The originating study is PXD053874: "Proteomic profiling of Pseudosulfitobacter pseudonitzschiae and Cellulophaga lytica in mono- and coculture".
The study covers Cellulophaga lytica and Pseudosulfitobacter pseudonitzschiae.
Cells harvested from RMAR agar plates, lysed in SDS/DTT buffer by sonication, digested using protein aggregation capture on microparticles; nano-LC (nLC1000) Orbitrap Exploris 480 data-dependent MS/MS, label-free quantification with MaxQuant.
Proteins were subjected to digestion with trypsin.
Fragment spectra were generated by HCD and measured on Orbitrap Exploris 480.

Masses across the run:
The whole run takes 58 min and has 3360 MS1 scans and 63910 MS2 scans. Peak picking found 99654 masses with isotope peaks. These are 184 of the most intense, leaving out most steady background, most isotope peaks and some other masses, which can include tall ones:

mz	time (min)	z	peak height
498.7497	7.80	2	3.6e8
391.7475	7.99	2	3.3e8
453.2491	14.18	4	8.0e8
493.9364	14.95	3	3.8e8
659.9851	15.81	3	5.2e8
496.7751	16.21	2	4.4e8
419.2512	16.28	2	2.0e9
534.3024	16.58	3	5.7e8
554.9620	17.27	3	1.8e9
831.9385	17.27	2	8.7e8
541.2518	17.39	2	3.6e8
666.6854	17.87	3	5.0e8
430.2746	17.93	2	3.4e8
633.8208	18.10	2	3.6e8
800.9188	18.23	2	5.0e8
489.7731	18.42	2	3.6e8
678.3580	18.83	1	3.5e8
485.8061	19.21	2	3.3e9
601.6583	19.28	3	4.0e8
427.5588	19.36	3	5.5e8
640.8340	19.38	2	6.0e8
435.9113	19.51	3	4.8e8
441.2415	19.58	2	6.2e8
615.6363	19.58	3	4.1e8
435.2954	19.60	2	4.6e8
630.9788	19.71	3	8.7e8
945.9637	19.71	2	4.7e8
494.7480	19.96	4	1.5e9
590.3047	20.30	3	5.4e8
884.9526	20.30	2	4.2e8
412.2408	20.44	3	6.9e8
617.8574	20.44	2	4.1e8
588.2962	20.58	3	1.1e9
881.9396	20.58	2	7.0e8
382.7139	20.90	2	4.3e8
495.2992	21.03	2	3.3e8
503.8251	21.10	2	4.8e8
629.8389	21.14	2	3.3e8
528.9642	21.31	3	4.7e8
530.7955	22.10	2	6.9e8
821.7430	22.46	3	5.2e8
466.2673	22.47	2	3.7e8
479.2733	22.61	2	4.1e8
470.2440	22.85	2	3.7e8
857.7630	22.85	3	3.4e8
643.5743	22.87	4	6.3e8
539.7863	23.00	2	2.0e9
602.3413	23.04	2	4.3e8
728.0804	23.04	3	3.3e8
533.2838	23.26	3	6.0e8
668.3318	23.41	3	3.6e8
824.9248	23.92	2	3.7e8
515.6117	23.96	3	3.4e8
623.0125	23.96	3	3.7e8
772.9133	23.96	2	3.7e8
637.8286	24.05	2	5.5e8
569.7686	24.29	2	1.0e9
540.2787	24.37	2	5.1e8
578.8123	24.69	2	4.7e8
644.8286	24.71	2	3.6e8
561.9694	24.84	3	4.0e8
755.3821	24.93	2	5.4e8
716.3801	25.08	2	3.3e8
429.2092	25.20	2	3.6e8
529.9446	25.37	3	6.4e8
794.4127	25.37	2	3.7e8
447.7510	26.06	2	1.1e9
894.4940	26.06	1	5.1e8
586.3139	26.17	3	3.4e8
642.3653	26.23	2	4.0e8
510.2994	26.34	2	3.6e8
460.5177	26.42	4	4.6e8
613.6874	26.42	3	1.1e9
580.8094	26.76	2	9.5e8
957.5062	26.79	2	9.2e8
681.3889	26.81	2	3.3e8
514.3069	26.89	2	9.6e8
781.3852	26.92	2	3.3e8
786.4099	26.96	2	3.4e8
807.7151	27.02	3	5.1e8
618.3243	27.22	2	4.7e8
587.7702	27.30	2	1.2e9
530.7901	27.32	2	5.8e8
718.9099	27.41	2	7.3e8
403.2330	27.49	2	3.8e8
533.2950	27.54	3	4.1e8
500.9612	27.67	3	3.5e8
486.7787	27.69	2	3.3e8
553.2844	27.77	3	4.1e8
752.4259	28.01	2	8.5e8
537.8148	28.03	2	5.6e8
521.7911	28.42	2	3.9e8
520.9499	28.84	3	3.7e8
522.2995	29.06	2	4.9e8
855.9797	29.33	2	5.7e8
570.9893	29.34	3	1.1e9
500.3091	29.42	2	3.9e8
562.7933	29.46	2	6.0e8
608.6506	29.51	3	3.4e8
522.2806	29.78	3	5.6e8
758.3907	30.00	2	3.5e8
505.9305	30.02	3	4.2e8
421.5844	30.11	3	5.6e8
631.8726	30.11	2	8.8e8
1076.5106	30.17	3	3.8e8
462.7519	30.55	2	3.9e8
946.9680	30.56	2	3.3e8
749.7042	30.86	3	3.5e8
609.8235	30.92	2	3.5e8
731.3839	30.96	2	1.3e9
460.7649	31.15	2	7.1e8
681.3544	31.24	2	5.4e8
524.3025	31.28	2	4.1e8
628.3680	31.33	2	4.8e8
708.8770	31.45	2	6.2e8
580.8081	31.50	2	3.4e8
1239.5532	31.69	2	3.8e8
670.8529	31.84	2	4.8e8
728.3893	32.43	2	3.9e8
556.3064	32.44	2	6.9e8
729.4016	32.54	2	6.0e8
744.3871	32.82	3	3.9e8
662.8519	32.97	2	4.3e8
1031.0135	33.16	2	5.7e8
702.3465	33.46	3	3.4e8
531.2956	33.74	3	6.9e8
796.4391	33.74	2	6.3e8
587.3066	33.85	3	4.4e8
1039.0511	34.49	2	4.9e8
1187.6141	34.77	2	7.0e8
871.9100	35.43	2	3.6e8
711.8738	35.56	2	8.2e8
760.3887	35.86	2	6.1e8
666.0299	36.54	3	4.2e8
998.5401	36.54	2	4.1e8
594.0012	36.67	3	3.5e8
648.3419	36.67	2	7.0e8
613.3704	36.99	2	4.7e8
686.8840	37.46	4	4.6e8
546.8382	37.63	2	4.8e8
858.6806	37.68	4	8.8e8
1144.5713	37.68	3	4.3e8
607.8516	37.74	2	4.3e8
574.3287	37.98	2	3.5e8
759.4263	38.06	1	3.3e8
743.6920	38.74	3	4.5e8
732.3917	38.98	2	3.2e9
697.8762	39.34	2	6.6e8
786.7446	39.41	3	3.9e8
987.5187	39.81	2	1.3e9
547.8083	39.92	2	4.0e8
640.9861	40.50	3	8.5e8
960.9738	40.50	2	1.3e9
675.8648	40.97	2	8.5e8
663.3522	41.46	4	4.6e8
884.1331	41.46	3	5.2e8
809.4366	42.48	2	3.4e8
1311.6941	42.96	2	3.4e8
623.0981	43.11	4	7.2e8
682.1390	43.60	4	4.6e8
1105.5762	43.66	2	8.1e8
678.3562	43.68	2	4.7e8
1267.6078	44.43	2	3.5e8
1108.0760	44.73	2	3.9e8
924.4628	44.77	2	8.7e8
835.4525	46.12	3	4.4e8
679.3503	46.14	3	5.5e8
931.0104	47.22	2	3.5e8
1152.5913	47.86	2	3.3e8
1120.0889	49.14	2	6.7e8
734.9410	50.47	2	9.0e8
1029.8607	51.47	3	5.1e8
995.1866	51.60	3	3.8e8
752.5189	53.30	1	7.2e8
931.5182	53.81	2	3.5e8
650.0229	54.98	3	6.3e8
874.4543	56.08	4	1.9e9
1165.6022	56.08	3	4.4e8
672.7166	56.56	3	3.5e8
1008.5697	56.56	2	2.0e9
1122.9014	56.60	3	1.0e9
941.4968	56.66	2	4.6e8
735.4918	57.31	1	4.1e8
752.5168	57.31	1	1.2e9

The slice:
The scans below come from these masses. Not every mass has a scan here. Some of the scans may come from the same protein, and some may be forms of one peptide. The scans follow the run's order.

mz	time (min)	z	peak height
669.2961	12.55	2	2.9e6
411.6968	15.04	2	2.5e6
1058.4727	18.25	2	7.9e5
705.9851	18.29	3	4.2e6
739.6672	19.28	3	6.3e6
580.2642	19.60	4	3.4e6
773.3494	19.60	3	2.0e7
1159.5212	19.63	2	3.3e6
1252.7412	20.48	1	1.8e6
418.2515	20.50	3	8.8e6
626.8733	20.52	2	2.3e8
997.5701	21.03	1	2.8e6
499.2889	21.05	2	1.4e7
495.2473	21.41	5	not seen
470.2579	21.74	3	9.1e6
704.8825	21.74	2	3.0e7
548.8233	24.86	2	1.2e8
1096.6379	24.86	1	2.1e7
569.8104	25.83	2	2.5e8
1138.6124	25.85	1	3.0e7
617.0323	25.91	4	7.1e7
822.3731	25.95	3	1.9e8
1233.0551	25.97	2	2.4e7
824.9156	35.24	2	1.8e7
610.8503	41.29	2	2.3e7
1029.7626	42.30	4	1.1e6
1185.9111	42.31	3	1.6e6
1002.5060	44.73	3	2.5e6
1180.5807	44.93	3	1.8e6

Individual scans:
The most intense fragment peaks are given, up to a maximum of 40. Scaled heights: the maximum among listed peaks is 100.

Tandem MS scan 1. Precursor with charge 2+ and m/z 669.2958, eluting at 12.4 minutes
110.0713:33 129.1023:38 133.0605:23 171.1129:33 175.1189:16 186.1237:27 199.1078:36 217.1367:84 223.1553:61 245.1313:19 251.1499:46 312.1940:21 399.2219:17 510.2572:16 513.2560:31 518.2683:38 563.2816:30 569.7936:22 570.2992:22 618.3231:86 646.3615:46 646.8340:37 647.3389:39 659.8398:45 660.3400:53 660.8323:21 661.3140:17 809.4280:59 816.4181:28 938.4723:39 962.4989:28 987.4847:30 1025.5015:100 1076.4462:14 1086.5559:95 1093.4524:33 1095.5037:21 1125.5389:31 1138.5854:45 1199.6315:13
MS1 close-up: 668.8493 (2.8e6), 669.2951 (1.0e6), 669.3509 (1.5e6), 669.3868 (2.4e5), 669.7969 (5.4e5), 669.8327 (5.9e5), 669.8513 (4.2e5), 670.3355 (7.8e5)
Best candidate: MINDAKMQSGEN (low)
Protein: OmpA/MotB domain protein (Celly_1728, F0RBD0), if the peptide is right
Peak labels:
m/z 217.1367: a2
m/z 1093.4524: y10
m/z 133.0605: y1
m/z 245.1313: b2
m/z 1076.4462: y10-NH3
Further peaks fit a co-eluting peptide: TPLSEYKTQNR [z=2] - y1 175.1189, b2 199.1078, b3 312.1940, b4 399.2219, y4 518.2683, y5 646.3615, y6 809.4280, y7 938.4723, y8 1025.5015, y9 1138.5854

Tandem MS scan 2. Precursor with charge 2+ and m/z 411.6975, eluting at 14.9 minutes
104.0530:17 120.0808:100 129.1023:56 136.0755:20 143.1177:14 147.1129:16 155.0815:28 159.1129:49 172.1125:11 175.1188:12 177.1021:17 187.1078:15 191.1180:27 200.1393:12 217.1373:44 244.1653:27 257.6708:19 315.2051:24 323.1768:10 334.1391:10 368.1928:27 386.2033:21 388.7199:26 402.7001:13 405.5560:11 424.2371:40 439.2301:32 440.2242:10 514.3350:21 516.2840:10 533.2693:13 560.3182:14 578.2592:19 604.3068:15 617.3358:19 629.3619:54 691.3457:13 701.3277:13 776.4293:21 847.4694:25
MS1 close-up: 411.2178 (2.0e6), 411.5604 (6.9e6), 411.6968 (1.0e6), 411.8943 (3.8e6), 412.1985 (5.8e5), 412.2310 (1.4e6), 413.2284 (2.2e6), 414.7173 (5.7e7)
Best candidate: MINDAKM (low)
Protein: OmpA/MotB domain protein (Celly_1728, F0RBD0), if the peptide is right
Peak labels:
m/z 217.1373: a2
m/z 578.2592: y5
m/z 104.0530: imm(M)
m/z 691.3457: y6

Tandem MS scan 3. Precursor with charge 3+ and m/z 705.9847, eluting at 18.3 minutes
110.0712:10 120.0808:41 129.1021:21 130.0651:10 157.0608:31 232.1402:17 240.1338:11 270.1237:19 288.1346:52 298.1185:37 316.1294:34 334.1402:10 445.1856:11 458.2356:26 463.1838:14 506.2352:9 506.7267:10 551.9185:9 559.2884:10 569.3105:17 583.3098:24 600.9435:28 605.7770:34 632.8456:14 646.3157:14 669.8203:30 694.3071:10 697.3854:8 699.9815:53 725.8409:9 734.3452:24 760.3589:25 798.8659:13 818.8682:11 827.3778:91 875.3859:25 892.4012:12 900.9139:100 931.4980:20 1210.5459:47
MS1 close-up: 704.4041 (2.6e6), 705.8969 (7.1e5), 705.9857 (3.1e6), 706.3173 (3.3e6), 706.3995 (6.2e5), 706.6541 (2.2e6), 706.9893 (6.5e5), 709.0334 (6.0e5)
Best candidate: EWFGEEKPTHDNSTPEGR (high)
Protein: OmpA/MotB domain protein (Celly_1728, F0RBD0)
Peak labels:
m/z 900.9139: y16(2+)
m/z 827.3778: y15(2+)
m/z 699.9815: parent-H2O(3+)
m/z 288.1346: a2
m/z 1210.5459: y11
m/z 120.0808: imm(F)
m/z 298.1185: b2-H2O
m/z 605.7770: y11(2+)
m/z 316.1294: b2
m/z 669.8203: y12(2+)
m/z 600.9435: y16(3+)
m/z 458.2356: y4
m/z 875.3859: y8
m/z 760.3589: y7
m/z 734.3452: y13(2+)
m/z 232.1402: y2
m/z 463.1838: internal-FGEE
m/z 646.3157: y6
m/z 798.8659: y14(2+)
m/z 892.4012: y16-NH3(2+)
m/z 445.1856: b3-H2O
m/z 818.8682: y15-NH3(2+)
m/z 506.7267: y9(2+)
m/z 334.1402: internal-FGE
m/z 559.2884: y5
m/z 110.0712: imm(H)
m/z 551.9185: y15(3+)

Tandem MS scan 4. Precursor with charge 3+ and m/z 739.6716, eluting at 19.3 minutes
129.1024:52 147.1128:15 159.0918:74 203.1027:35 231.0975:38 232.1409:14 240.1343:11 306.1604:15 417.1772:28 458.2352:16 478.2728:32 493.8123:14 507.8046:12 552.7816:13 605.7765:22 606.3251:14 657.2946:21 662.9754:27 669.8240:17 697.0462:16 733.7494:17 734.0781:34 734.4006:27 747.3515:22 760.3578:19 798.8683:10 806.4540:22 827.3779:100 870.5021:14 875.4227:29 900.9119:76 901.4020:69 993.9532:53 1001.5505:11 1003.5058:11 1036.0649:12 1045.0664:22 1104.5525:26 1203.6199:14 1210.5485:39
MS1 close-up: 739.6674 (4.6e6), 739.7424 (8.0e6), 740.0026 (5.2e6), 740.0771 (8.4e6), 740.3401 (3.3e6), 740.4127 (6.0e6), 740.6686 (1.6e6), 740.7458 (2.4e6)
Against scan 3, this peptide measures about 101.06 Da heavier. Recurring here: that scan's y4, y7, y11, y11(2+), y12(2+), y14(2+), y15(2+) and y16(2+).
Best candidate: TEWFGEEKPTHDNSTPEGR (high)
Protein: OmpA/MotB domain protein (Celly_1728, F0RBD0)
Peak labels:
m/z 827.3779: y15(2+)
m/z 900.9119: y16(2+)
m/z 159.0918: imm(W)
m/z 993.9532: y17(2+)
m/z 1210.5485: y11
m/z 231.0975: b2
m/z 203.1027: a2
m/z 417.1772: b3
m/z 605.7765: y11(2+)
m/z 760.3578: y7
m/z 669.8240: y12(2+)
m/z 458.2352: y4
m/z 232.1409: y2
m/z 798.8683: y14(2+)

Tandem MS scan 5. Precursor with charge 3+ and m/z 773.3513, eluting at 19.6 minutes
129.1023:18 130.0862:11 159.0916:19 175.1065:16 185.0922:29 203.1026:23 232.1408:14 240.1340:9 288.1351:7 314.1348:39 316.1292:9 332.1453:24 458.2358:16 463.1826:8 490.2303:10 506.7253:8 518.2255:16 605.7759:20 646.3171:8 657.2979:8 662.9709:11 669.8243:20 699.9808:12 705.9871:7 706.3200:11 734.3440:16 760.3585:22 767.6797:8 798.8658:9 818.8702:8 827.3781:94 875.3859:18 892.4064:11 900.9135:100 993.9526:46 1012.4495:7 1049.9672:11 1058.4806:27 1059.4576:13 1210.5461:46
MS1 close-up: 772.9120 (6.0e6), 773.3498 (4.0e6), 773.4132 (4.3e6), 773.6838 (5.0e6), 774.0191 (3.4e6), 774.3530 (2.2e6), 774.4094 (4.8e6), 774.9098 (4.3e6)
Compared with scan 4, this peptide measures about 101.04 Da heavier. The peaks in common include that scan's y7, y11, y11(2+), y12(2+), y14(2+), y15(2+), y16(2+) and y17(2+). Moved by the same mass: scan 4's b2 to 332.1453 (b3 here), b3 to 518.2255 (b4 here).
Best candidate: TTEWFGEEKPTHDNSTPEGR (high)
Protein: OmpA/MotB domain protein (Celly_1728, F0RBD0)
Peak labels:
m/z 900.9135: y16(2+)
m/z 827.3781: y15(2+)
m/z 1210.5461: y11
m/z 993.9526: y17(2+)
m/z 314.1348: b3-H2O
m/z 185.0922: b2-H2O
m/z 1058.4806: y18(2+)
m/z 332.1453: b3
m/z 203.1026: b2
m/z 760.3585: y7
m/z 669.8243: y12(2+)
m/z 605.7759: y11(2+)
m/z 159.0916: imm(W)
m/z 875.3859: y8
m/z 175.1065: a2
m/z 734.3440: y13(2+)
m/z 518.2255: b4
m/z 458.2358: y4
m/z 232.1408: y2
m/z 892.4064: y16-NH3(2+)
m/z 706.3200: y18(3+)+i
m/z 662.9709: y17(3+)
m/z 1049.9672: y18-NH3(2+)
m/z 490.2303: a4
m/z 798.8658: y14(2+)
m/z 316.1292: internal-EW
m/z 767.6797: parent-NH3(3+)
m/z 463.1826: internal-FGEE
m/z 506.7253: y9(2+)
m/z 818.8702: y15-NH3(2+)
m/z 646.3171: y6
m/z 705.9871: y18(3+)
m/z 288.1351: internal-EW-CO
m/z 1012.4495: y9

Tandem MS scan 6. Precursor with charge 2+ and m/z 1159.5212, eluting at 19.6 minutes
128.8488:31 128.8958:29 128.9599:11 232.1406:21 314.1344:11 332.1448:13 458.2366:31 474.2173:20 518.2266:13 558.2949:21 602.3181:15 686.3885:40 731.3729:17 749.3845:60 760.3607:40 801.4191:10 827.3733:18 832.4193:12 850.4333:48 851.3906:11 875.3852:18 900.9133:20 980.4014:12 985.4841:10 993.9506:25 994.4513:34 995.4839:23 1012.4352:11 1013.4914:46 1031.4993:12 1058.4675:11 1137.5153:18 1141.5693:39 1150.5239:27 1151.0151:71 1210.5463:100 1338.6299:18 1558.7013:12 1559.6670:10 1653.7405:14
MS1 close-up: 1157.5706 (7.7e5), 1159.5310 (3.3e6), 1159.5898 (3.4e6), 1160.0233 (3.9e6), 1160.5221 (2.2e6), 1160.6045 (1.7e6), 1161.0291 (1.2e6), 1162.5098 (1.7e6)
The same neutral mass as scan 5, in a different charge state and at about the same time. The peaks in common include that scan's y7, y8, y9, y11, y15(2+), y16(2+), y17(2+) and y18(2+).
Best candidate: TTEWFGEEKPTHDNSTPEGR (high)
Protein: OmpA/MotB domain protein (Celly_1728, F0RBD0)
Peak labels:
m/z 1210.5463: y11
m/z 1151.0151: parent-NH3(2+)
m/z 760.3607: y7
m/z 994.4513: y17(2+)+i
m/z 458.2366: y4
m/z 1150.5239: parent-H2O(2+)
m/z 993.9506: y17(2+)
m/z 232.1406: y2
m/z 900.9133: y16(2+)
m/z 1338.6299: y12
m/z 875.3852: y8
m/z 827.3733: y15(2+)
m/z 1653.7405: y15
m/z 518.2266: b4
m/z 332.1448: b3
m/z 1558.7013: b13
m/z 980.4014: b8
m/z 1058.4675: y18(2+)
m/z 1012.4352: y9
m/z 314.1344: b3-H2O

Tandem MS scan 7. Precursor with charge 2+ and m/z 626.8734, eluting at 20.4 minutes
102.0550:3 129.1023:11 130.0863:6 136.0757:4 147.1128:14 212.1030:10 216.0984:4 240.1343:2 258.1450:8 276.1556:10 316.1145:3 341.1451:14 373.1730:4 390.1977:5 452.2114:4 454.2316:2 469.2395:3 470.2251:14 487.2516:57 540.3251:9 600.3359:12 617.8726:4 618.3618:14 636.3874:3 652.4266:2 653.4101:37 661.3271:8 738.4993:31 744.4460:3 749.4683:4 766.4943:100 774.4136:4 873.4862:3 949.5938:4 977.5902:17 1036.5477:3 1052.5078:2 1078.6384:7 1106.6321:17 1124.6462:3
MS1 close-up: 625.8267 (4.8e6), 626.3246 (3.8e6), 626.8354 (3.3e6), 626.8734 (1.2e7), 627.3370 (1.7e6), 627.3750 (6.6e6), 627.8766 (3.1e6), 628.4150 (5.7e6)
Best candidate: RVNVAILPNEK (high)
Protein: OmpA/MotB domain protein (Celly_1728, F0RBD0)
Peak labels:
m/z 766.4943: b7
m/z 487.2516: y4
m/z 653.4101: b6
m/z 738.4993: a7
m/z 977.5902: b9
m/z 1106.6321: b10
m/z 618.3618: parent-NH3(2+)
m/z 470.2251: y4-NH3
m/z 341.1451: internal-PNE
m/z 147.1128: y1
m/z 600.3359: y5
m/z 129.1023: y1-H2O
m/z 212.1030: internal-PN
m/z 276.1556: y2
m/z 540.3251: b5
m/z 258.1450: y2-H2O
m/z 1078.6384: a10
m/z 130.0863: y1-NH3
m/z 390.1977: y3
m/z 617.8726: parent-H2O(2+)
m/z 373.1730: y3-NH3
m/z 949.5938: a9
m/z 749.4683: b7-NH3
m/z 636.3874: b6-NH3
m/z 469.2395: y4-H2O
m/z 102.0550: imm(E)
m/z 454.2316: internal-LPNE

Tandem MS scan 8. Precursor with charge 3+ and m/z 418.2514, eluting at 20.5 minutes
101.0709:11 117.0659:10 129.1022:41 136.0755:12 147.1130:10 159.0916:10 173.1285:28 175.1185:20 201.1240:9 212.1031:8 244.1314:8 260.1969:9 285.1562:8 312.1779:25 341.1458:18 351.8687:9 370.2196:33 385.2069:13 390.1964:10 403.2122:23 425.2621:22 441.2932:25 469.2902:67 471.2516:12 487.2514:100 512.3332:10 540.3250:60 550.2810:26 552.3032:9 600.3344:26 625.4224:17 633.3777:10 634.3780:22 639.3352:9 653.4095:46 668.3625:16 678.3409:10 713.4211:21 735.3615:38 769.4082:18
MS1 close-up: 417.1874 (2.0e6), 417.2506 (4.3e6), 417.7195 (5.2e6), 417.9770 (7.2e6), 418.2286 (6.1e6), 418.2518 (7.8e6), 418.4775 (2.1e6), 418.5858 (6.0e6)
The same neutral mass as scan 7, at another charge and at about the same time. The peaks in common include scan 7's b5, b6, y1, y3, y4 and y5.
Best candidate: RVNVAILPNEK (high)
Protein: OmpA/MotB domain protein (Celly_1728, F0RBD0)
Peak labels:
m/z 487.2514: y4
m/z 469.2902: b4
m/z 540.3250: b5
m/z 653.4095: b6
m/z 129.1022: y1-H2O
m/z 370.2196: b3
m/z 600.3344: y5
m/z 441.2932: a4
m/z 713.4211: y6
m/z 341.1458: internal-PNE
m/z 512.3332: a5
m/z 390.1964: y3
m/z 147.1130: y1
m/z 212.1031: internal-PN
m/z 244.1314: y4(2+)
Further peaks fit a co-eluting peptide: VGQFPMR [z=2] - y1 175.1185, b3 285.1562, y3 403.2122, y4 550.2810, y5 678.3409, y6 735.3615

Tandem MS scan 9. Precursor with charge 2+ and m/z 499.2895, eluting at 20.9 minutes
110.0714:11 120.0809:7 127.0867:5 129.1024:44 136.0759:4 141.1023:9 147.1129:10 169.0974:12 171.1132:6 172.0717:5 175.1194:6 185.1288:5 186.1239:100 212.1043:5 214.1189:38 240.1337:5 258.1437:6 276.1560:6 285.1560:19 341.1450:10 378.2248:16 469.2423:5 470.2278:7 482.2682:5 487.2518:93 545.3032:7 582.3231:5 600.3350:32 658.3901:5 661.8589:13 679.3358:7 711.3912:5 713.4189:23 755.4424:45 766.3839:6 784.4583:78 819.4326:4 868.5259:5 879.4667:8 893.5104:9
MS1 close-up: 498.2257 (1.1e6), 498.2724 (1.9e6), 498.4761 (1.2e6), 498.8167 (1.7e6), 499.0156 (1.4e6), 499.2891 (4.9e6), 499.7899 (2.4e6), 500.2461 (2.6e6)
Compared with scan 7, the neutral mass is about 255.17 Da lighter. Recurring here: that scan's y1, y2, y4 and y5. Moved by the same mass: scan 7's b5 to 285.1560 (b3 here).
Best candidate: NVAILPNEK (high)
Protein: OmpA/MotB domain protein (Celly_1728, F0RBD0)
Peak labels:
m/z 186.1239: a2
m/z 487.2518: y4
m/z 784.4583: y7
m/z 129.1024: y1-H2O
m/z 214.1189: b2
m/z 600.3350: y5
m/z 713.4189: y6
m/z 285.1560: b3
m/z 341.1450: internal-PNE
m/z 147.1129: y1
m/z 470.2278: y4-NH3
m/z 276.1560: y2
m/z 258.1437: y2-H2O
m/z 171.1132: internal-VA
m/z 469.2423: y4-H2O
m/z 185.1288: internal-AI
m/z 582.3231: y5-H2O
m/z 212.1043: internal-PN

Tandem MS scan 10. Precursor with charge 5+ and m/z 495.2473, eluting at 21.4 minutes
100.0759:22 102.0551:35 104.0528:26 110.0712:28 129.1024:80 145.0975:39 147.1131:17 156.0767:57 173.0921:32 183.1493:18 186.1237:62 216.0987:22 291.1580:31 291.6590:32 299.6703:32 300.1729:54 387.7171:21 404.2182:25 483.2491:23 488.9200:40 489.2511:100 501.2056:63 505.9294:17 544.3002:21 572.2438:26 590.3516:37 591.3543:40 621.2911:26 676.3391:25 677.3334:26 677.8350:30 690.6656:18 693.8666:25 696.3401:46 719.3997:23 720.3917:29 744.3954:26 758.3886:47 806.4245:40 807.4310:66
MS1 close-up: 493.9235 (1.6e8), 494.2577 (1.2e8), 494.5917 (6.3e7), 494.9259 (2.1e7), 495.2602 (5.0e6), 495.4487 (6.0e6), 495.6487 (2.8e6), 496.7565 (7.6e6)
Best candidate: unidentified

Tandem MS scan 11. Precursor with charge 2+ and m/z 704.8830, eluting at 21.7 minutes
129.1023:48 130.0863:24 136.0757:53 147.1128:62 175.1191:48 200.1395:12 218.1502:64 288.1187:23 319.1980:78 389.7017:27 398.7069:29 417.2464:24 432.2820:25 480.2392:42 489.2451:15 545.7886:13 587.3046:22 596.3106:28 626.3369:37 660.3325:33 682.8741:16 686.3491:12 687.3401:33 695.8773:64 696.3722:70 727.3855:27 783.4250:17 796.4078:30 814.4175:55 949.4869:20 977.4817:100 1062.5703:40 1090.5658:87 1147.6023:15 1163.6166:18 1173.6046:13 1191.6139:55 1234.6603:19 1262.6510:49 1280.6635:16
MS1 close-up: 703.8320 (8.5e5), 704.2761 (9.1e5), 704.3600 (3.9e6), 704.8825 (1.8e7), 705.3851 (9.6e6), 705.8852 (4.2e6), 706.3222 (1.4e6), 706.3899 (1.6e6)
Best candidate: NRANAVTSYLTAK (high)
Protein: OmpA/MotB domain protein (Celly_1728, F0RBD0)
Peak labels:
m/z 977.4817: b9
m/z 1090.5658: b10
m/z 319.1980: y3
m/z 696.3722: parent-NH3(2+)
m/z 695.8773: parent-H2O(2+)
m/z 218.1502: y2
m/z 147.1128: y1
m/z 814.4175: b8
m/z 1191.6139: b11
m/z 136.0757: imm(Y)
m/z 1262.6510: b12
m/z 129.1023: y1-H2O
m/z 480.2392: b9-H2O(2+)
m/z 1062.5703: a10
m/z 626.3369: b6
m/z 796.4078: b8-H2O
m/z 398.7069: b8-H2O(2+)
m/z 596.3106: b11(2+)
m/z 727.3855: b7
m/z 432.2820: y4
m/z 130.0863: y1-NH3
m/z 587.3046: b11-H2O(2+)
m/z 949.4869: a9
m/z 1234.6603: a12
m/z 1163.6166: a11
m/z 783.4250: y7
m/z 489.2451: b9(2+)
m/z 1173.6046: b11-H2O
m/z 545.7886: b10(2+)
m/z 200.1395: y2-H2O

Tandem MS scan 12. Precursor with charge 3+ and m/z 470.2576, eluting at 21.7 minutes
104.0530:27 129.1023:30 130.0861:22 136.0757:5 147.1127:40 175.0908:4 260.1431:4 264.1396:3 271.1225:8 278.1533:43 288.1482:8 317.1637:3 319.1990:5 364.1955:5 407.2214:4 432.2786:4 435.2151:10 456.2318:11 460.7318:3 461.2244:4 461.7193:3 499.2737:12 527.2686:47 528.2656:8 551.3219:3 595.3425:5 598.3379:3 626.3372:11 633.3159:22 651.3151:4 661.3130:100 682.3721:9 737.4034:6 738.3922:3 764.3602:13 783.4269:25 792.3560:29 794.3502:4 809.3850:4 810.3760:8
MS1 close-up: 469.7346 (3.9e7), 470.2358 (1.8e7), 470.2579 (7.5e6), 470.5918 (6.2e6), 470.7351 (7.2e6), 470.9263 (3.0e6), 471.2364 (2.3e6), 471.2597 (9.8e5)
The same neutral mass as scan 11, in a different charge state and at about the same time. Shared peaks include scan 11's b6, y1, y3, y4 and y7.
Best candidate: NRANAVTSYLTAK (high)
Protein: OmpA/MotB domain protein (Celly_1728, F0RBD0)
Peak labels:
m/z 527.2686: b5
m/z 147.1127: y1
m/z 129.1023: y1-H2O
m/z 783.4269: y7
m/z 130.0861: y1-NH3
m/z 499.2737: a5
m/z 456.2318: b4
m/z 626.3372: b6
m/z 682.3721: y6
m/z 595.3425: y5
m/z 319.1990: y3
m/z 136.0757: imm(Y)
m/z 364.1955: b7(2+)
m/z 432.2786: y4
m/z 598.3379: a6
m/z 264.1396: b5(2+)
Further peaks fit a co-eluting peptide: MRFPEMK [z=2] - y2 278.1533, b2 288.1482, b3 435.2151, y5 651.3151, b5 661.3130, b6 792.3560

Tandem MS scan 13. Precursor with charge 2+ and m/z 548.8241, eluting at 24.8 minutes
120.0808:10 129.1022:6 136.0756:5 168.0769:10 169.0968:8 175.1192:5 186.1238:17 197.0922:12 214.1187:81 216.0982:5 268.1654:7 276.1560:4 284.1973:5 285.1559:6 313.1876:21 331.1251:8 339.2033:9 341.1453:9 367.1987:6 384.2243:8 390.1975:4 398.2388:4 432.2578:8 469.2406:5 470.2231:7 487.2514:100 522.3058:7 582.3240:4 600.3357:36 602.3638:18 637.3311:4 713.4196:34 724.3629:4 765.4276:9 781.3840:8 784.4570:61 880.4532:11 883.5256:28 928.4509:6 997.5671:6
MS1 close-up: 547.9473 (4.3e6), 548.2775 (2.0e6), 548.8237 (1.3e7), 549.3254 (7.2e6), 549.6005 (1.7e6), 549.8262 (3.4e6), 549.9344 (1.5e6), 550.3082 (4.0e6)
Relative to scan 9, the neutral mass is about 99.07 Da heavier. The peaks in common include that scan's y2, y4, y5, y6 and y7. Moved by the same mass: scan 9's b2 to 313.1876 (b3 here), b3 to 384.2243 (b4 here).
Best candidate: VNVAILPNEK (high)
Protein: OmpA/MotB domain protein (Celly_1728, F0RBD0)
Peak labels:
m/z 487.2514: y4
m/z 214.1187: b2
m/z 784.4570: y7
m/z 600.3357: y5
m/z 713.4196: y6
m/z 883.5256: y8
m/z 313.1876: b3
m/z 186.1238: a2
m/z 197.0922: b2-NH3
m/z 341.1453: internal-PNE
m/z 384.2243: b4
m/z 470.2231: y4-NH3
m/z 997.5671: y9
m/z 285.1559: internal-NVA
m/z 129.1022: y1-H2O
m/z 367.1987: b4-NH3
m/z 284.1973: internal-VAI
m/z 469.2406: y4-H2O
m/z 390.1975: y3
m/z 398.2388: internal-NVAI
m/z 276.1560: y2
m/z 582.3240: y5-H2O
Further peaks fit a co-eluting peptide: TNDYGILSGR [z=2] - y1 175.1192, b2 216.0982, b3 331.1251, y4 432.2578, y6 602.3638, y7 765.4276, y8 880.4532

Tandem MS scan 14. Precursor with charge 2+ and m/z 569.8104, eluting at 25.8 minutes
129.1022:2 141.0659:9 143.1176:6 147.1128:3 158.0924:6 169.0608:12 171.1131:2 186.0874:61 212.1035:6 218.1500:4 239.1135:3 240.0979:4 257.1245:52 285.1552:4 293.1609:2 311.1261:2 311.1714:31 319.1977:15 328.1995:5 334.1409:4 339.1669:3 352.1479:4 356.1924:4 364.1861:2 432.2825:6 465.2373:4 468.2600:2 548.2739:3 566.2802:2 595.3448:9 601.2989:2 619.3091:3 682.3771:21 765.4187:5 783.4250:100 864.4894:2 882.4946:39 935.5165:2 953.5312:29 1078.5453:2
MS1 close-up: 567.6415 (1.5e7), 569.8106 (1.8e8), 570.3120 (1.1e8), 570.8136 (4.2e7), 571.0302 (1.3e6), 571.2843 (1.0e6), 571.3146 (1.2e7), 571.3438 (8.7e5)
Relative to scan 12, this peptide measures about 270.14 Da lighter. The peaks in common include that scan's y1, y3, y4, y5, y6 and y7. Shifted by that mass: that scan's b4 to 186.0874 (b2 here), b5 to 257.1245 (b3 here), b6 to 356.1924 (b4 here).
Best candidate: ANAVTSYLTAK (high)
Protein: OmpA/MotB domain protein (Celly_1728, F0RBD0)
Peak labels:
m/z 783.4250: y7
m/z 186.0874: b2
m/z 257.1245: b3
m/z 882.4946: y8
m/z 953.5312: y9
m/z 682.3771: y6
m/z 319.1977: y3
m/z 169.0608: b2-NH3
m/z 595.3448: y5
m/z 432.2825: y4
m/z 158.0924: a2
m/z 143.1176: internal-AV-CO
m/z 328.1995: a4
m/z 765.4187: y7-H2O
m/z 218.1500: y2
m/z 240.0979: b3-NH3
m/z 465.2373: internal-TSYL
m/z 285.1552: internal-NAV
m/z 356.1924: b4
m/z 334.1409: internal-TSY-H2O
m/z 352.1479: internal-TSY
m/z 147.1128: y1
m/z 339.1669: b4-NH3
m/z 239.1135: b3-H2O
m/z 129.1022: y1-H2O
m/z 864.4894: y8-H2O
m/z 935.5165: y9-H2O
m/z 171.1131: internal-AV
m/z 364.1861: internal-SYL
m/z 468.2600: y9-H2O(2+)

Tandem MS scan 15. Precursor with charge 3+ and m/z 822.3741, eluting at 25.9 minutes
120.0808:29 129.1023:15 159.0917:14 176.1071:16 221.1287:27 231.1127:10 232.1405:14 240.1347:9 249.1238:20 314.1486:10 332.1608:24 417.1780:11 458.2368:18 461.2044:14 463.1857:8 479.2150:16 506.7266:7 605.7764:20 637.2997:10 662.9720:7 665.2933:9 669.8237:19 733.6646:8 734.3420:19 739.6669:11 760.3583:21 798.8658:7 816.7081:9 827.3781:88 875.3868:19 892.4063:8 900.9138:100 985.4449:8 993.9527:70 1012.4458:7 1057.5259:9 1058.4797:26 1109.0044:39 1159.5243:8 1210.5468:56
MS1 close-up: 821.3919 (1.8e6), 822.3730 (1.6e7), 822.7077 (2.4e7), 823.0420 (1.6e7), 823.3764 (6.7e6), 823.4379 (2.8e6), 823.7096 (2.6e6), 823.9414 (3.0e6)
Compared with scan 5, the neutral mass is about 147.07 Da heavier. Shared peaks include that scan's y11(2+), y12(2+), y13(2+), y14(2+), y15(2+), y16(2+), y17(2+) and y18(2+). Shifted by that mass: that scan's b3 to 479.2150 (b4 here), b4 to 665.2933 (b5 here).
Best candidate: FTTEWFGEEKPTHDNSTPEGR (high)
Protein: OmpA/MotB domain protein (Celly_1728, F0RBD0)
Peak labels:
m/z 900.9138: y16(2+)
m/z 827.3781: y15(2+)
m/z 993.9527: y17(2+)
m/z 1210.5468: y11
m/z 1109.0044: y19(2+)
m/z 120.0808: imm(F)
m/z 221.1287: a2
m/z 1058.4797: y18(2+)
m/z 332.1608: b3-H2O
m/z 760.3583: y7
m/z 249.1238: b2
m/z 605.7764: y11(2+)
m/z 669.8237: y12(2+)
m/z 875.3868: y8
m/z 734.3420: y13(2+)
m/z 458.2368: y4
m/z 479.2150: b4
m/z 232.1405: y2
m/z 159.0917: imm(W)
m/z 461.2044: b4-H2O
m/z 739.6669: y19(3+)
m/z 417.1780: internal-TEW
m/z 637.2997: a5
m/z 231.1127: b2-H2O
m/z 665.2933: b5
m/z 985.4449: y17-NH3(2+)
m/z 892.4063: y16-NH3(2+)
m/z 463.1857: internal-FGEE
m/z 1159.5243: y20(2+)
m/z 1012.4458: y9
m/z 798.8658: y14(2+)
m/z 506.7266: y9(2+)

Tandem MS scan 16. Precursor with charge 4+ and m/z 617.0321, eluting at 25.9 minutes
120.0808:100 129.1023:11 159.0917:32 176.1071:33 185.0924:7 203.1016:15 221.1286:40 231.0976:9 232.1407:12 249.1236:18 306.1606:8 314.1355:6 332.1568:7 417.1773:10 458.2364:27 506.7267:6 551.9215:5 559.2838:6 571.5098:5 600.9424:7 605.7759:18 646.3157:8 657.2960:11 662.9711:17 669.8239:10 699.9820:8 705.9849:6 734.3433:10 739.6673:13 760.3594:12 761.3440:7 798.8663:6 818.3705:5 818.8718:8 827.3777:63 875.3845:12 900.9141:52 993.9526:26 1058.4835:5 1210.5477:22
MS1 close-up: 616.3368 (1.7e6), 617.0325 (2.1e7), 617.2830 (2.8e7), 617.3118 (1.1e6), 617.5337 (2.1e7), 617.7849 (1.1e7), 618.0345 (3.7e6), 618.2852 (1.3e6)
Same neutral mass as scan 15, at another charge and at about the same time. Shared peaks include that scan's y11(2+), y12(2+), y13(2+), y14(2+), y15(2+), y16(2+), y17(2+) and y19(3+).
Best candidate: FTTEWFGEEKPTHDNSTPEGR (high)
Protein: OmpA/MotB domain protein (Celly_1728, F0RBD0)
Peak labels:
m/z 120.0808: imm(F)
m/z 827.3777: y15(2+)
m/z 900.9141: y16(2+)
m/z 221.1286: a2
m/z 159.0917: imm(W)
m/z 458.2364: y4
m/z 993.9526: y17(2+)
m/z 1210.5477: y11
m/z 249.1236: b2
m/z 605.7759: y11(2+)
m/z 662.9711: y17(3+)
m/z 203.1016: internal-TT
m/z 739.6673: y19(3+)
m/z 232.1407: y2
m/z 760.3594: y7
m/z 875.3845: y8
m/z 734.3433: y13(2+)
m/z 417.1773: internal-TEW
m/z 669.8239: y12(2+)
m/z 231.0976: internal-TE
m/z 646.3157: y6
m/z 818.8718: y15-NH3(2+)
m/z 600.9424: y16(3+)
m/z 185.0924: internal-TT-H2O
m/z 332.1568: b3-H2O
m/z 559.2838: y5
m/z 705.9849: y18(3+)
m/z 506.7267: y9(2+)
m/z 798.8663: y14(2+)
m/z 818.3705: y15-H2O(2+)
m/z 551.9215: y15(3+)

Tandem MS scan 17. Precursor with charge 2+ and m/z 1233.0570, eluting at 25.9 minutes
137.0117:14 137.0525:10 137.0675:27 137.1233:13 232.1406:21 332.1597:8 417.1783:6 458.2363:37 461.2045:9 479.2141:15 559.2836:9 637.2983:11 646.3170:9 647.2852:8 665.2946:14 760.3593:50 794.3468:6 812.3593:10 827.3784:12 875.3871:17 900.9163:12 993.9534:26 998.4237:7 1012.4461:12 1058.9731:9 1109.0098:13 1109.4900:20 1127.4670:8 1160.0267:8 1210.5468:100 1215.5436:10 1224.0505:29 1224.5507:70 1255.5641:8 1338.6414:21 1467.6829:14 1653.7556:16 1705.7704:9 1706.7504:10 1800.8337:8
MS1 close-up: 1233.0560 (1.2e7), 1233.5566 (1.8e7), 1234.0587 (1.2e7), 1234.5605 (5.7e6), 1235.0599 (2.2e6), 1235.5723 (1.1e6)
Same neutral mass as scan 16, in a different charge state and at about the same time. Recurring here: scan 16's y5, y6, y7, y8, y11, y15(2+), y16(2+) and y17(2+).
Best candidate: FTTEWFGEEKPTHDNSTPEGR (high)
Protein: OmpA/MotB domain protein (Celly_1728, F0RBD0)
Peak labels:
m/z 1210.5468: y11
m/z 1224.5507: parent-NH3(2+)
m/z 760.3593: y7
m/z 458.2363: y4
m/z 1224.0505: parent-H2O(2+)
m/z 993.9534: y17(2+)
m/z 232.1406: y2
m/z 1338.6414: y12
m/z 875.3871: y8
m/z 1653.7556: y15
m/z 479.2141: b4
m/z 1467.6829: y13
m/z 665.2946: b5
m/z 1012.4461: y9
m/z 900.9163: y16(2+)
m/z 827.3784: y15(2+)
m/z 637.2983: a5
m/z 812.3593: b6
m/z 461.2045: b4-H2O
m/z 559.2836: y5
m/z 646.3170: y6
m/z 647.2852: b5-H2O
m/z 1127.4670: b9
m/z 1255.5641: b10
m/z 332.1597: b3-H2O
m/z 998.4237: b8
m/z 794.3468: b6-H2O
m/z 417.1783: internal-TEW

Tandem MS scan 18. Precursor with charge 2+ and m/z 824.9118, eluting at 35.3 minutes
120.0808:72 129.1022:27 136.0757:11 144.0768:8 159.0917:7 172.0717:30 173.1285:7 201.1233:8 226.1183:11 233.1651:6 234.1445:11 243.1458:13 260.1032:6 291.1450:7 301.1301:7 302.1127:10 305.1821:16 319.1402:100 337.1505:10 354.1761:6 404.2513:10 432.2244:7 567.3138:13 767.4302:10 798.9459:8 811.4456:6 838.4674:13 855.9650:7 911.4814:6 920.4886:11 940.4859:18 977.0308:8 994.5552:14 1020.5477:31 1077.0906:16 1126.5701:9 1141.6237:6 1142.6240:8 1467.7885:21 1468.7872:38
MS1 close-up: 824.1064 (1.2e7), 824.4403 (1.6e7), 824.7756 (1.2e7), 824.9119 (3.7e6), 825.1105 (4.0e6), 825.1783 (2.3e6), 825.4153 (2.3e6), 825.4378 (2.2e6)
Best candidate: RANLENIEWYNLN (medium)
Protein: Monoheme cytochrome c, putative (Celly_3001, F0RCT6), if the peptide is right
Peak labels:
m/z 940.4859: b8
m/z 136.0757: imm(Y)
m/z 1126.5701: b9
m/z 159.0917: imm(W)
m/z 811.4456: b7
Further peaks fit a co-eluting peptide: NGFISIENKPQTFGVASIYVASK [z=3] - b2 172.0717, y2 234.1445, y3 305.1821, b3 319.1402, y4 404.2513, b4 432.2244, y5 567.3138, y7 767.4302, y8 838.4674, y10 994.5552, y11 1141.6237, y14 1467.7885

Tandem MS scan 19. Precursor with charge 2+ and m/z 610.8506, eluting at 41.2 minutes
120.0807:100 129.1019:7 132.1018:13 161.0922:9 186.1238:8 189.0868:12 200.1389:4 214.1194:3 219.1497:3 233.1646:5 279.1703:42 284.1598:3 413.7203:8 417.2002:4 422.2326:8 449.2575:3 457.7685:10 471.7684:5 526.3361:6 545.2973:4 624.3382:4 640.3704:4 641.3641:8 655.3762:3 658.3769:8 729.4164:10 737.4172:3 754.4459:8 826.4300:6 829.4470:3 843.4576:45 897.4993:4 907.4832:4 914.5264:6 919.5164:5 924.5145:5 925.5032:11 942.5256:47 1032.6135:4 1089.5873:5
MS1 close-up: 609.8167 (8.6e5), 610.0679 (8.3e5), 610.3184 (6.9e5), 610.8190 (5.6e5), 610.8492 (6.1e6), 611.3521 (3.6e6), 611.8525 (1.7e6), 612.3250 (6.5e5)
Best candidate: TSLDKLANVFI (high)
Protein: OmpA/MotB domain protein (Celly_1728, F0RBD0)
Peak labels:
m/z 120.0807: imm(F)
m/z 942.5256: b9
m/z 843.4576: b8
m/z 279.1703: y2
m/z 132.1018: y1
m/z 189.0868: b2
m/z 925.5032: b9-NH3
m/z 729.4164: b7
m/z 161.0922: a2
m/z 658.3769: b6
m/z 186.1238: internal-NV-CO
m/z 413.7203: b8-NH3(2+)
m/z 422.2326: b8(2+)
m/z 914.5264: a9
m/z 826.4300: b8-NH3
m/z 924.5145: b9-H2O
m/z 1089.5873: b10
m/z 471.7684: b9(2+)
m/z 919.5164: y8
m/z 545.2973: b5
m/z 1032.6135: y9
m/z 640.3704: b6-H2O
m/z 417.2002: b4
m/z 284.1598: b3-H2O
m/z 214.1194: internal-NV

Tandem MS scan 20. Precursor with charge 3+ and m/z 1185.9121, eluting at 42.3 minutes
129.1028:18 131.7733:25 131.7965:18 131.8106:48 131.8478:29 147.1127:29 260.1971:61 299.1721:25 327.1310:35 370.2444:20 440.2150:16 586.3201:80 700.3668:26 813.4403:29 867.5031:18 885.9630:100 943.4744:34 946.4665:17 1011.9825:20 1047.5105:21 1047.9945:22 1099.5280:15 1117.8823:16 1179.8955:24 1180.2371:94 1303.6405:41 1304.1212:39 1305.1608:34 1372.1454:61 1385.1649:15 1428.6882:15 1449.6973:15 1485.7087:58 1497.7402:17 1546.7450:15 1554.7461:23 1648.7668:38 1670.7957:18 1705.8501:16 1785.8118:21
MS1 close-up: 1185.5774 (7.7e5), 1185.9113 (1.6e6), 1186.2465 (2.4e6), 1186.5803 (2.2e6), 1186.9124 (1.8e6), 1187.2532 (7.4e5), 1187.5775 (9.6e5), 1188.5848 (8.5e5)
Best candidate: LANVFIEYPDTNILVVGHTDSSGAADYNMTLSK (low)
Protein: OmpA/MotB domain protein (Celly_1728, F0RBD0), if the peptide is right
Peak labels:
m/z 1180.2371: parent-NH3(3+)
m/z 1303.6405: y25(2+)
m/z 147.1127: y1
m/z 299.1721: b3
m/z 1179.8955: parent-H2O(3+)
m/z 1554.7461: b29(2+)
m/z 129.1028: y1-H2O
m/z 1497.7402: y28-NH3(2+)
m/z 1385.1649: y26(2+)
m/z 1449.6973: y27(2+)

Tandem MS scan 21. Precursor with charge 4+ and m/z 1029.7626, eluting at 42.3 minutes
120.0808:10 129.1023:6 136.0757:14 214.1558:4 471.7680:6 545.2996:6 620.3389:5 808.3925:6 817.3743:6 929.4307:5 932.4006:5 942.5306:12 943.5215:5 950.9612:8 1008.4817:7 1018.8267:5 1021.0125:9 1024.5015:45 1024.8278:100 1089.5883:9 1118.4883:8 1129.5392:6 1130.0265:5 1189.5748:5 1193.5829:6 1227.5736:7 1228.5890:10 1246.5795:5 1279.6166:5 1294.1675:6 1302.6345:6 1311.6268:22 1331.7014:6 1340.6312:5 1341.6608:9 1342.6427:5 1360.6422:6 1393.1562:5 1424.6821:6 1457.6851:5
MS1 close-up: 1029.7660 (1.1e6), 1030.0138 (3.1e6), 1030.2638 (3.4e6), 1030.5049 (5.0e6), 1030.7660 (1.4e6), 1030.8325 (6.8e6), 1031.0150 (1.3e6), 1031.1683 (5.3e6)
Compared with scan 19, the neutral mass is about 2895.33 Da heavier. Shared peaks include that scan's b5, b9, b9(2+) and b10.
Best candidate: TSLDKLANVFIEYPDTNILVVGHTDSSGAADYNM(ox)TLSK (low)
Protein: OmpA/MotB domain protein (Celly_1728, F0RBD0), if the peptide is right
Peak labels:
m/z 1311.6268: y25(2+)
m/z 136.0757: imm(Y)
m/z 942.5306: b9
m/z 120.0808: imm(F)
m/z 1089.5883: b10
m/z 1129.5392: y10
m/z 129.1023: y1-H2O
m/z 545.2996: b5
m/z 1331.7014: b12
m/z 471.7680: b9(2+)
m/z 1302.6345: y25-H2O(2+)
m/z 1393.1562: y26(2+)
m/z 1457.6851: y27(2+)
Further peaks fit a co-eluting peptide: QLEDFAKELDGIDQLQKWDGAYYSEK [z=3] - y7 817.3743, y8 932.4006, y9 1118.4883, b10 1189.5748, y10 1246.5795

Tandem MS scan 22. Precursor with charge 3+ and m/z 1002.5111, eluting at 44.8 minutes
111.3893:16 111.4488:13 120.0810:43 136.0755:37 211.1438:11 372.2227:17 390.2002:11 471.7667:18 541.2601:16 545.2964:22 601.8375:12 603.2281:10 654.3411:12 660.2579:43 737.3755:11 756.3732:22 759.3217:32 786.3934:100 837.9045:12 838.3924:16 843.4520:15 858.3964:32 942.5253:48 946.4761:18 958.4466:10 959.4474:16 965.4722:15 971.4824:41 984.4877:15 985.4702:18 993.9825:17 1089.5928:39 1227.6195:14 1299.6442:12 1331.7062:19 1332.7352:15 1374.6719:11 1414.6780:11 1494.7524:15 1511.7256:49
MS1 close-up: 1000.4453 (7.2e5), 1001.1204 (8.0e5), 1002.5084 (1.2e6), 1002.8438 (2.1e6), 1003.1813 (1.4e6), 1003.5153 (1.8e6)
Against scan 19, this peptide measures about 1784.82 Da heavier. The peaks in common include scan 19's b5, b8, b9, b9(2+) and b10.
Best candidate: TSLDKLANVFIEYPDTNILVVGHTDSSG (high)
Protein: OmpA/MotB domain protein (Celly_1728, F0RBD0)
Peak labels:
m/z 1511.7256: y15
m/z 942.5253: b9
m/z 660.2579: y7
m/z 120.0810: imm(F)
m/z 971.4824: y10
m/z 1089.5928: b10
m/z 136.0755: imm(Y)
m/z 759.3217: y8
m/z 858.3964: y9
m/z 545.2964: b5
m/z 756.3732: y15(2+)
m/z 1331.7062: b12
m/z 471.7667: b9(2+)
m/z 541.2601: internal-PDTNI
m/z 843.4520: b8
m/z 1299.6442: y13
m/z 654.3411: internal-PDTNIL
m/z 601.8375: b11(2+)
m/z 837.9045: y16(2+)
m/z 1414.6780: y14
m/z 390.2002: internal-FIE
m/z 603.2281: y6

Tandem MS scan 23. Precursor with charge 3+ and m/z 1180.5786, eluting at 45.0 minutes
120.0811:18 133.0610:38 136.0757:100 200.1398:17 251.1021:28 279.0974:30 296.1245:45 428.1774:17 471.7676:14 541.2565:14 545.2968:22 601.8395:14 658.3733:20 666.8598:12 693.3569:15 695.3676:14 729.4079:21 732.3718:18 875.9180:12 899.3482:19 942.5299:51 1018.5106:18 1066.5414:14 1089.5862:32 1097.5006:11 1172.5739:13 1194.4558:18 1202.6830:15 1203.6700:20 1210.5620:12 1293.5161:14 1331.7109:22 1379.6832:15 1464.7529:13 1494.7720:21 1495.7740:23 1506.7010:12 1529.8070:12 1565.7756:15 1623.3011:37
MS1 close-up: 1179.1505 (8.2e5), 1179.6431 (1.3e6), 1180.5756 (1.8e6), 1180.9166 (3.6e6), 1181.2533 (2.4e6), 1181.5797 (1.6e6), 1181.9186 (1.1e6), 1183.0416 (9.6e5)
Against scan 22, this peptide measures about 534.20 Da heavier. The peaks in common include scan 22's b5, b9, b9(2+), b10, b11(2+) and b12. Moved by the same mass: that scan's y7 to 1194.4558 (y12 here), y8 to 1293.5161 (y13 here).
Best candidate: TSLDKLANVFIEYPDTNILVVGHTDSSGAADYN (fairly high)
Protein: OmpA/MotB domain protein (Celly_1728, F0RBD0)
Peak labels:
m/z 136.0757: imm(Y)
m/z 942.5299: b9
m/z 296.1245: y2
m/z 133.0610: y1
m/z 1089.5862: b10
m/z 279.0974: y2-NH3
m/z 1495.7740: b13+i
m/z 1331.7109: b12
m/z 545.2968: b5
m/z 1494.7720: b13
m/z 729.4079: b7
m/z 658.3733: b6
m/z 899.3482: y9
m/z 120.0811: imm(F)
m/z 1194.4558: y12
m/z 428.1774: internal-PDTN
m/z 1202.6830: b11
m/z 541.2565: internal-PDTNI
m/z 1293.5161: y13
m/z 471.7676: b9(2+)
m/z 601.8395: b11(2+)

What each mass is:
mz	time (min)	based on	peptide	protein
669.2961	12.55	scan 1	MINDAKMQSGEN (uncertain)	OmpA/MotB domain protein (F0RBD0), if the peptide is right
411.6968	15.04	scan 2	MINDAKM (uncertain)	OmpA/MotB domain protein (F0RBD0), if the peptide is right
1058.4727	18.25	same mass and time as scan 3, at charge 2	EWFGEEKPTHDNSTPEGR	OmpA/MotB domain protein (F0RBD0)
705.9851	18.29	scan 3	EWFGEEKPTHDNSTPEGR	OmpA/MotB domain protein (F0RBD0)
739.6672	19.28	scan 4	TEWFGEEKPTHDNSTPEGR	OmpA/MotB domain protein (F0RBD0)
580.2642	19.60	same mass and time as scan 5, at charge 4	TTEWFGEEKPTHDNSTPEGR	OmpA/MotB domain protein (F0RBD0)
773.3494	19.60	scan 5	TTEWFGEEKPTHDNSTPEGR	OmpA/MotB domain protein (F0RBD0)
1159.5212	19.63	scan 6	TTEWFGEEKPTHDNSTPEGR	OmpA/MotB domain protein (F0RBD0)
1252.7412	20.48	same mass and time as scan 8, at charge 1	RVNVAILPNEK	OmpA/MotB domain protein (F0RBD0)
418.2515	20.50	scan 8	RVNVAILPNEK	OmpA/MotB domain protein (F0RBD0)
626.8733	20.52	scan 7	RVNVAILPNEK	OmpA/MotB domain protein (F0RBD0)
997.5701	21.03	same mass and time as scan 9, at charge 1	NVAILPNEK	OmpA/MotB domain protein (F0RBD0)
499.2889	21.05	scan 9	NVAILPNEK	OmpA/MotB domain protein (F0RBD0)
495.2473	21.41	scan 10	unassigned	-
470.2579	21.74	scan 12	NRANAVTSYLTAK	OmpA/MotB domain protein (F0RBD0)
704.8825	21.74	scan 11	NRANAVTSYLTAK	OmpA/MotB domain protein (F0RBD0)
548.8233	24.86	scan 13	VNVAILPNEK	OmpA/MotB domain protein (F0RBD0)
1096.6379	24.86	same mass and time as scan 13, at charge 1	VNVAILPNEK	OmpA/MotB domain protein (F0RBD0)
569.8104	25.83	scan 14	ANAVTSYLTAK	OmpA/MotB domain protein (F0RBD0)
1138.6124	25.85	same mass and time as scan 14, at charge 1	ANAVTSYLTAK	OmpA/MotB domain protein (F0RBD0)
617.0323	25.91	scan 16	FTTEWFGEEKPTHDNSTPEGR	OmpA/MotB domain protein (F0RBD0)
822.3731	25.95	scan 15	FTTEWFGEEKPTHDNSTPEGR	OmpA/MotB domain protein (F0RBD0)
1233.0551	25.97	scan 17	FTTEWFGEEKPTHDNSTPEGR	OmpA/MotB domain protein (F0RBD0)
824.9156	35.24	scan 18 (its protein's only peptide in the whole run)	RANLENIEWYNLN (uncertain)	Monoheme cytochrome c, putative (F0RCT6), if the peptide is right (rests on one peptide)
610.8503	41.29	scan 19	TSLDKLANVFI	OmpA/MotB domain protein (F0RBD0)
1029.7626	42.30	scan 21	TSLDKLANVFIEYPDTNILVVGHTDSSGAADYNM(ox)TLSK (uncertain)	OmpA/MotB domain protein (F0RBD0), if the peptide is right
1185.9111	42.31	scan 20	LANVFIEYPDTNILVVGHTDSSGAADYNMTLSK (uncertain)	OmpA/MotB domain protein (F0RBD0), if the peptide is right
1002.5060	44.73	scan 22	TSLDKLANVFIEYPDTNILVVGHTDSSG	OmpA/MotB domain protein (F0RBD0)
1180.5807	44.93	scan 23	TSLDKLANVFIEYPDTNILVVGHTDSSGAADYN	OmpA/MotB domain protein (F0RBD0)

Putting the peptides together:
- Scans 3, 4, 5, 6, 7, 8, 9, 11, 12, 13, 14, 15, 16, 17, 19, 22 and 23: 12 peptides of OmpA/MotB domain protein (Celly_1728, F0RBD0). These scans cover residues 131-163, 169-181, 188-208 and 213-223 of its 235 residues. Scans 1, 2, 20 and 21 may belong here too.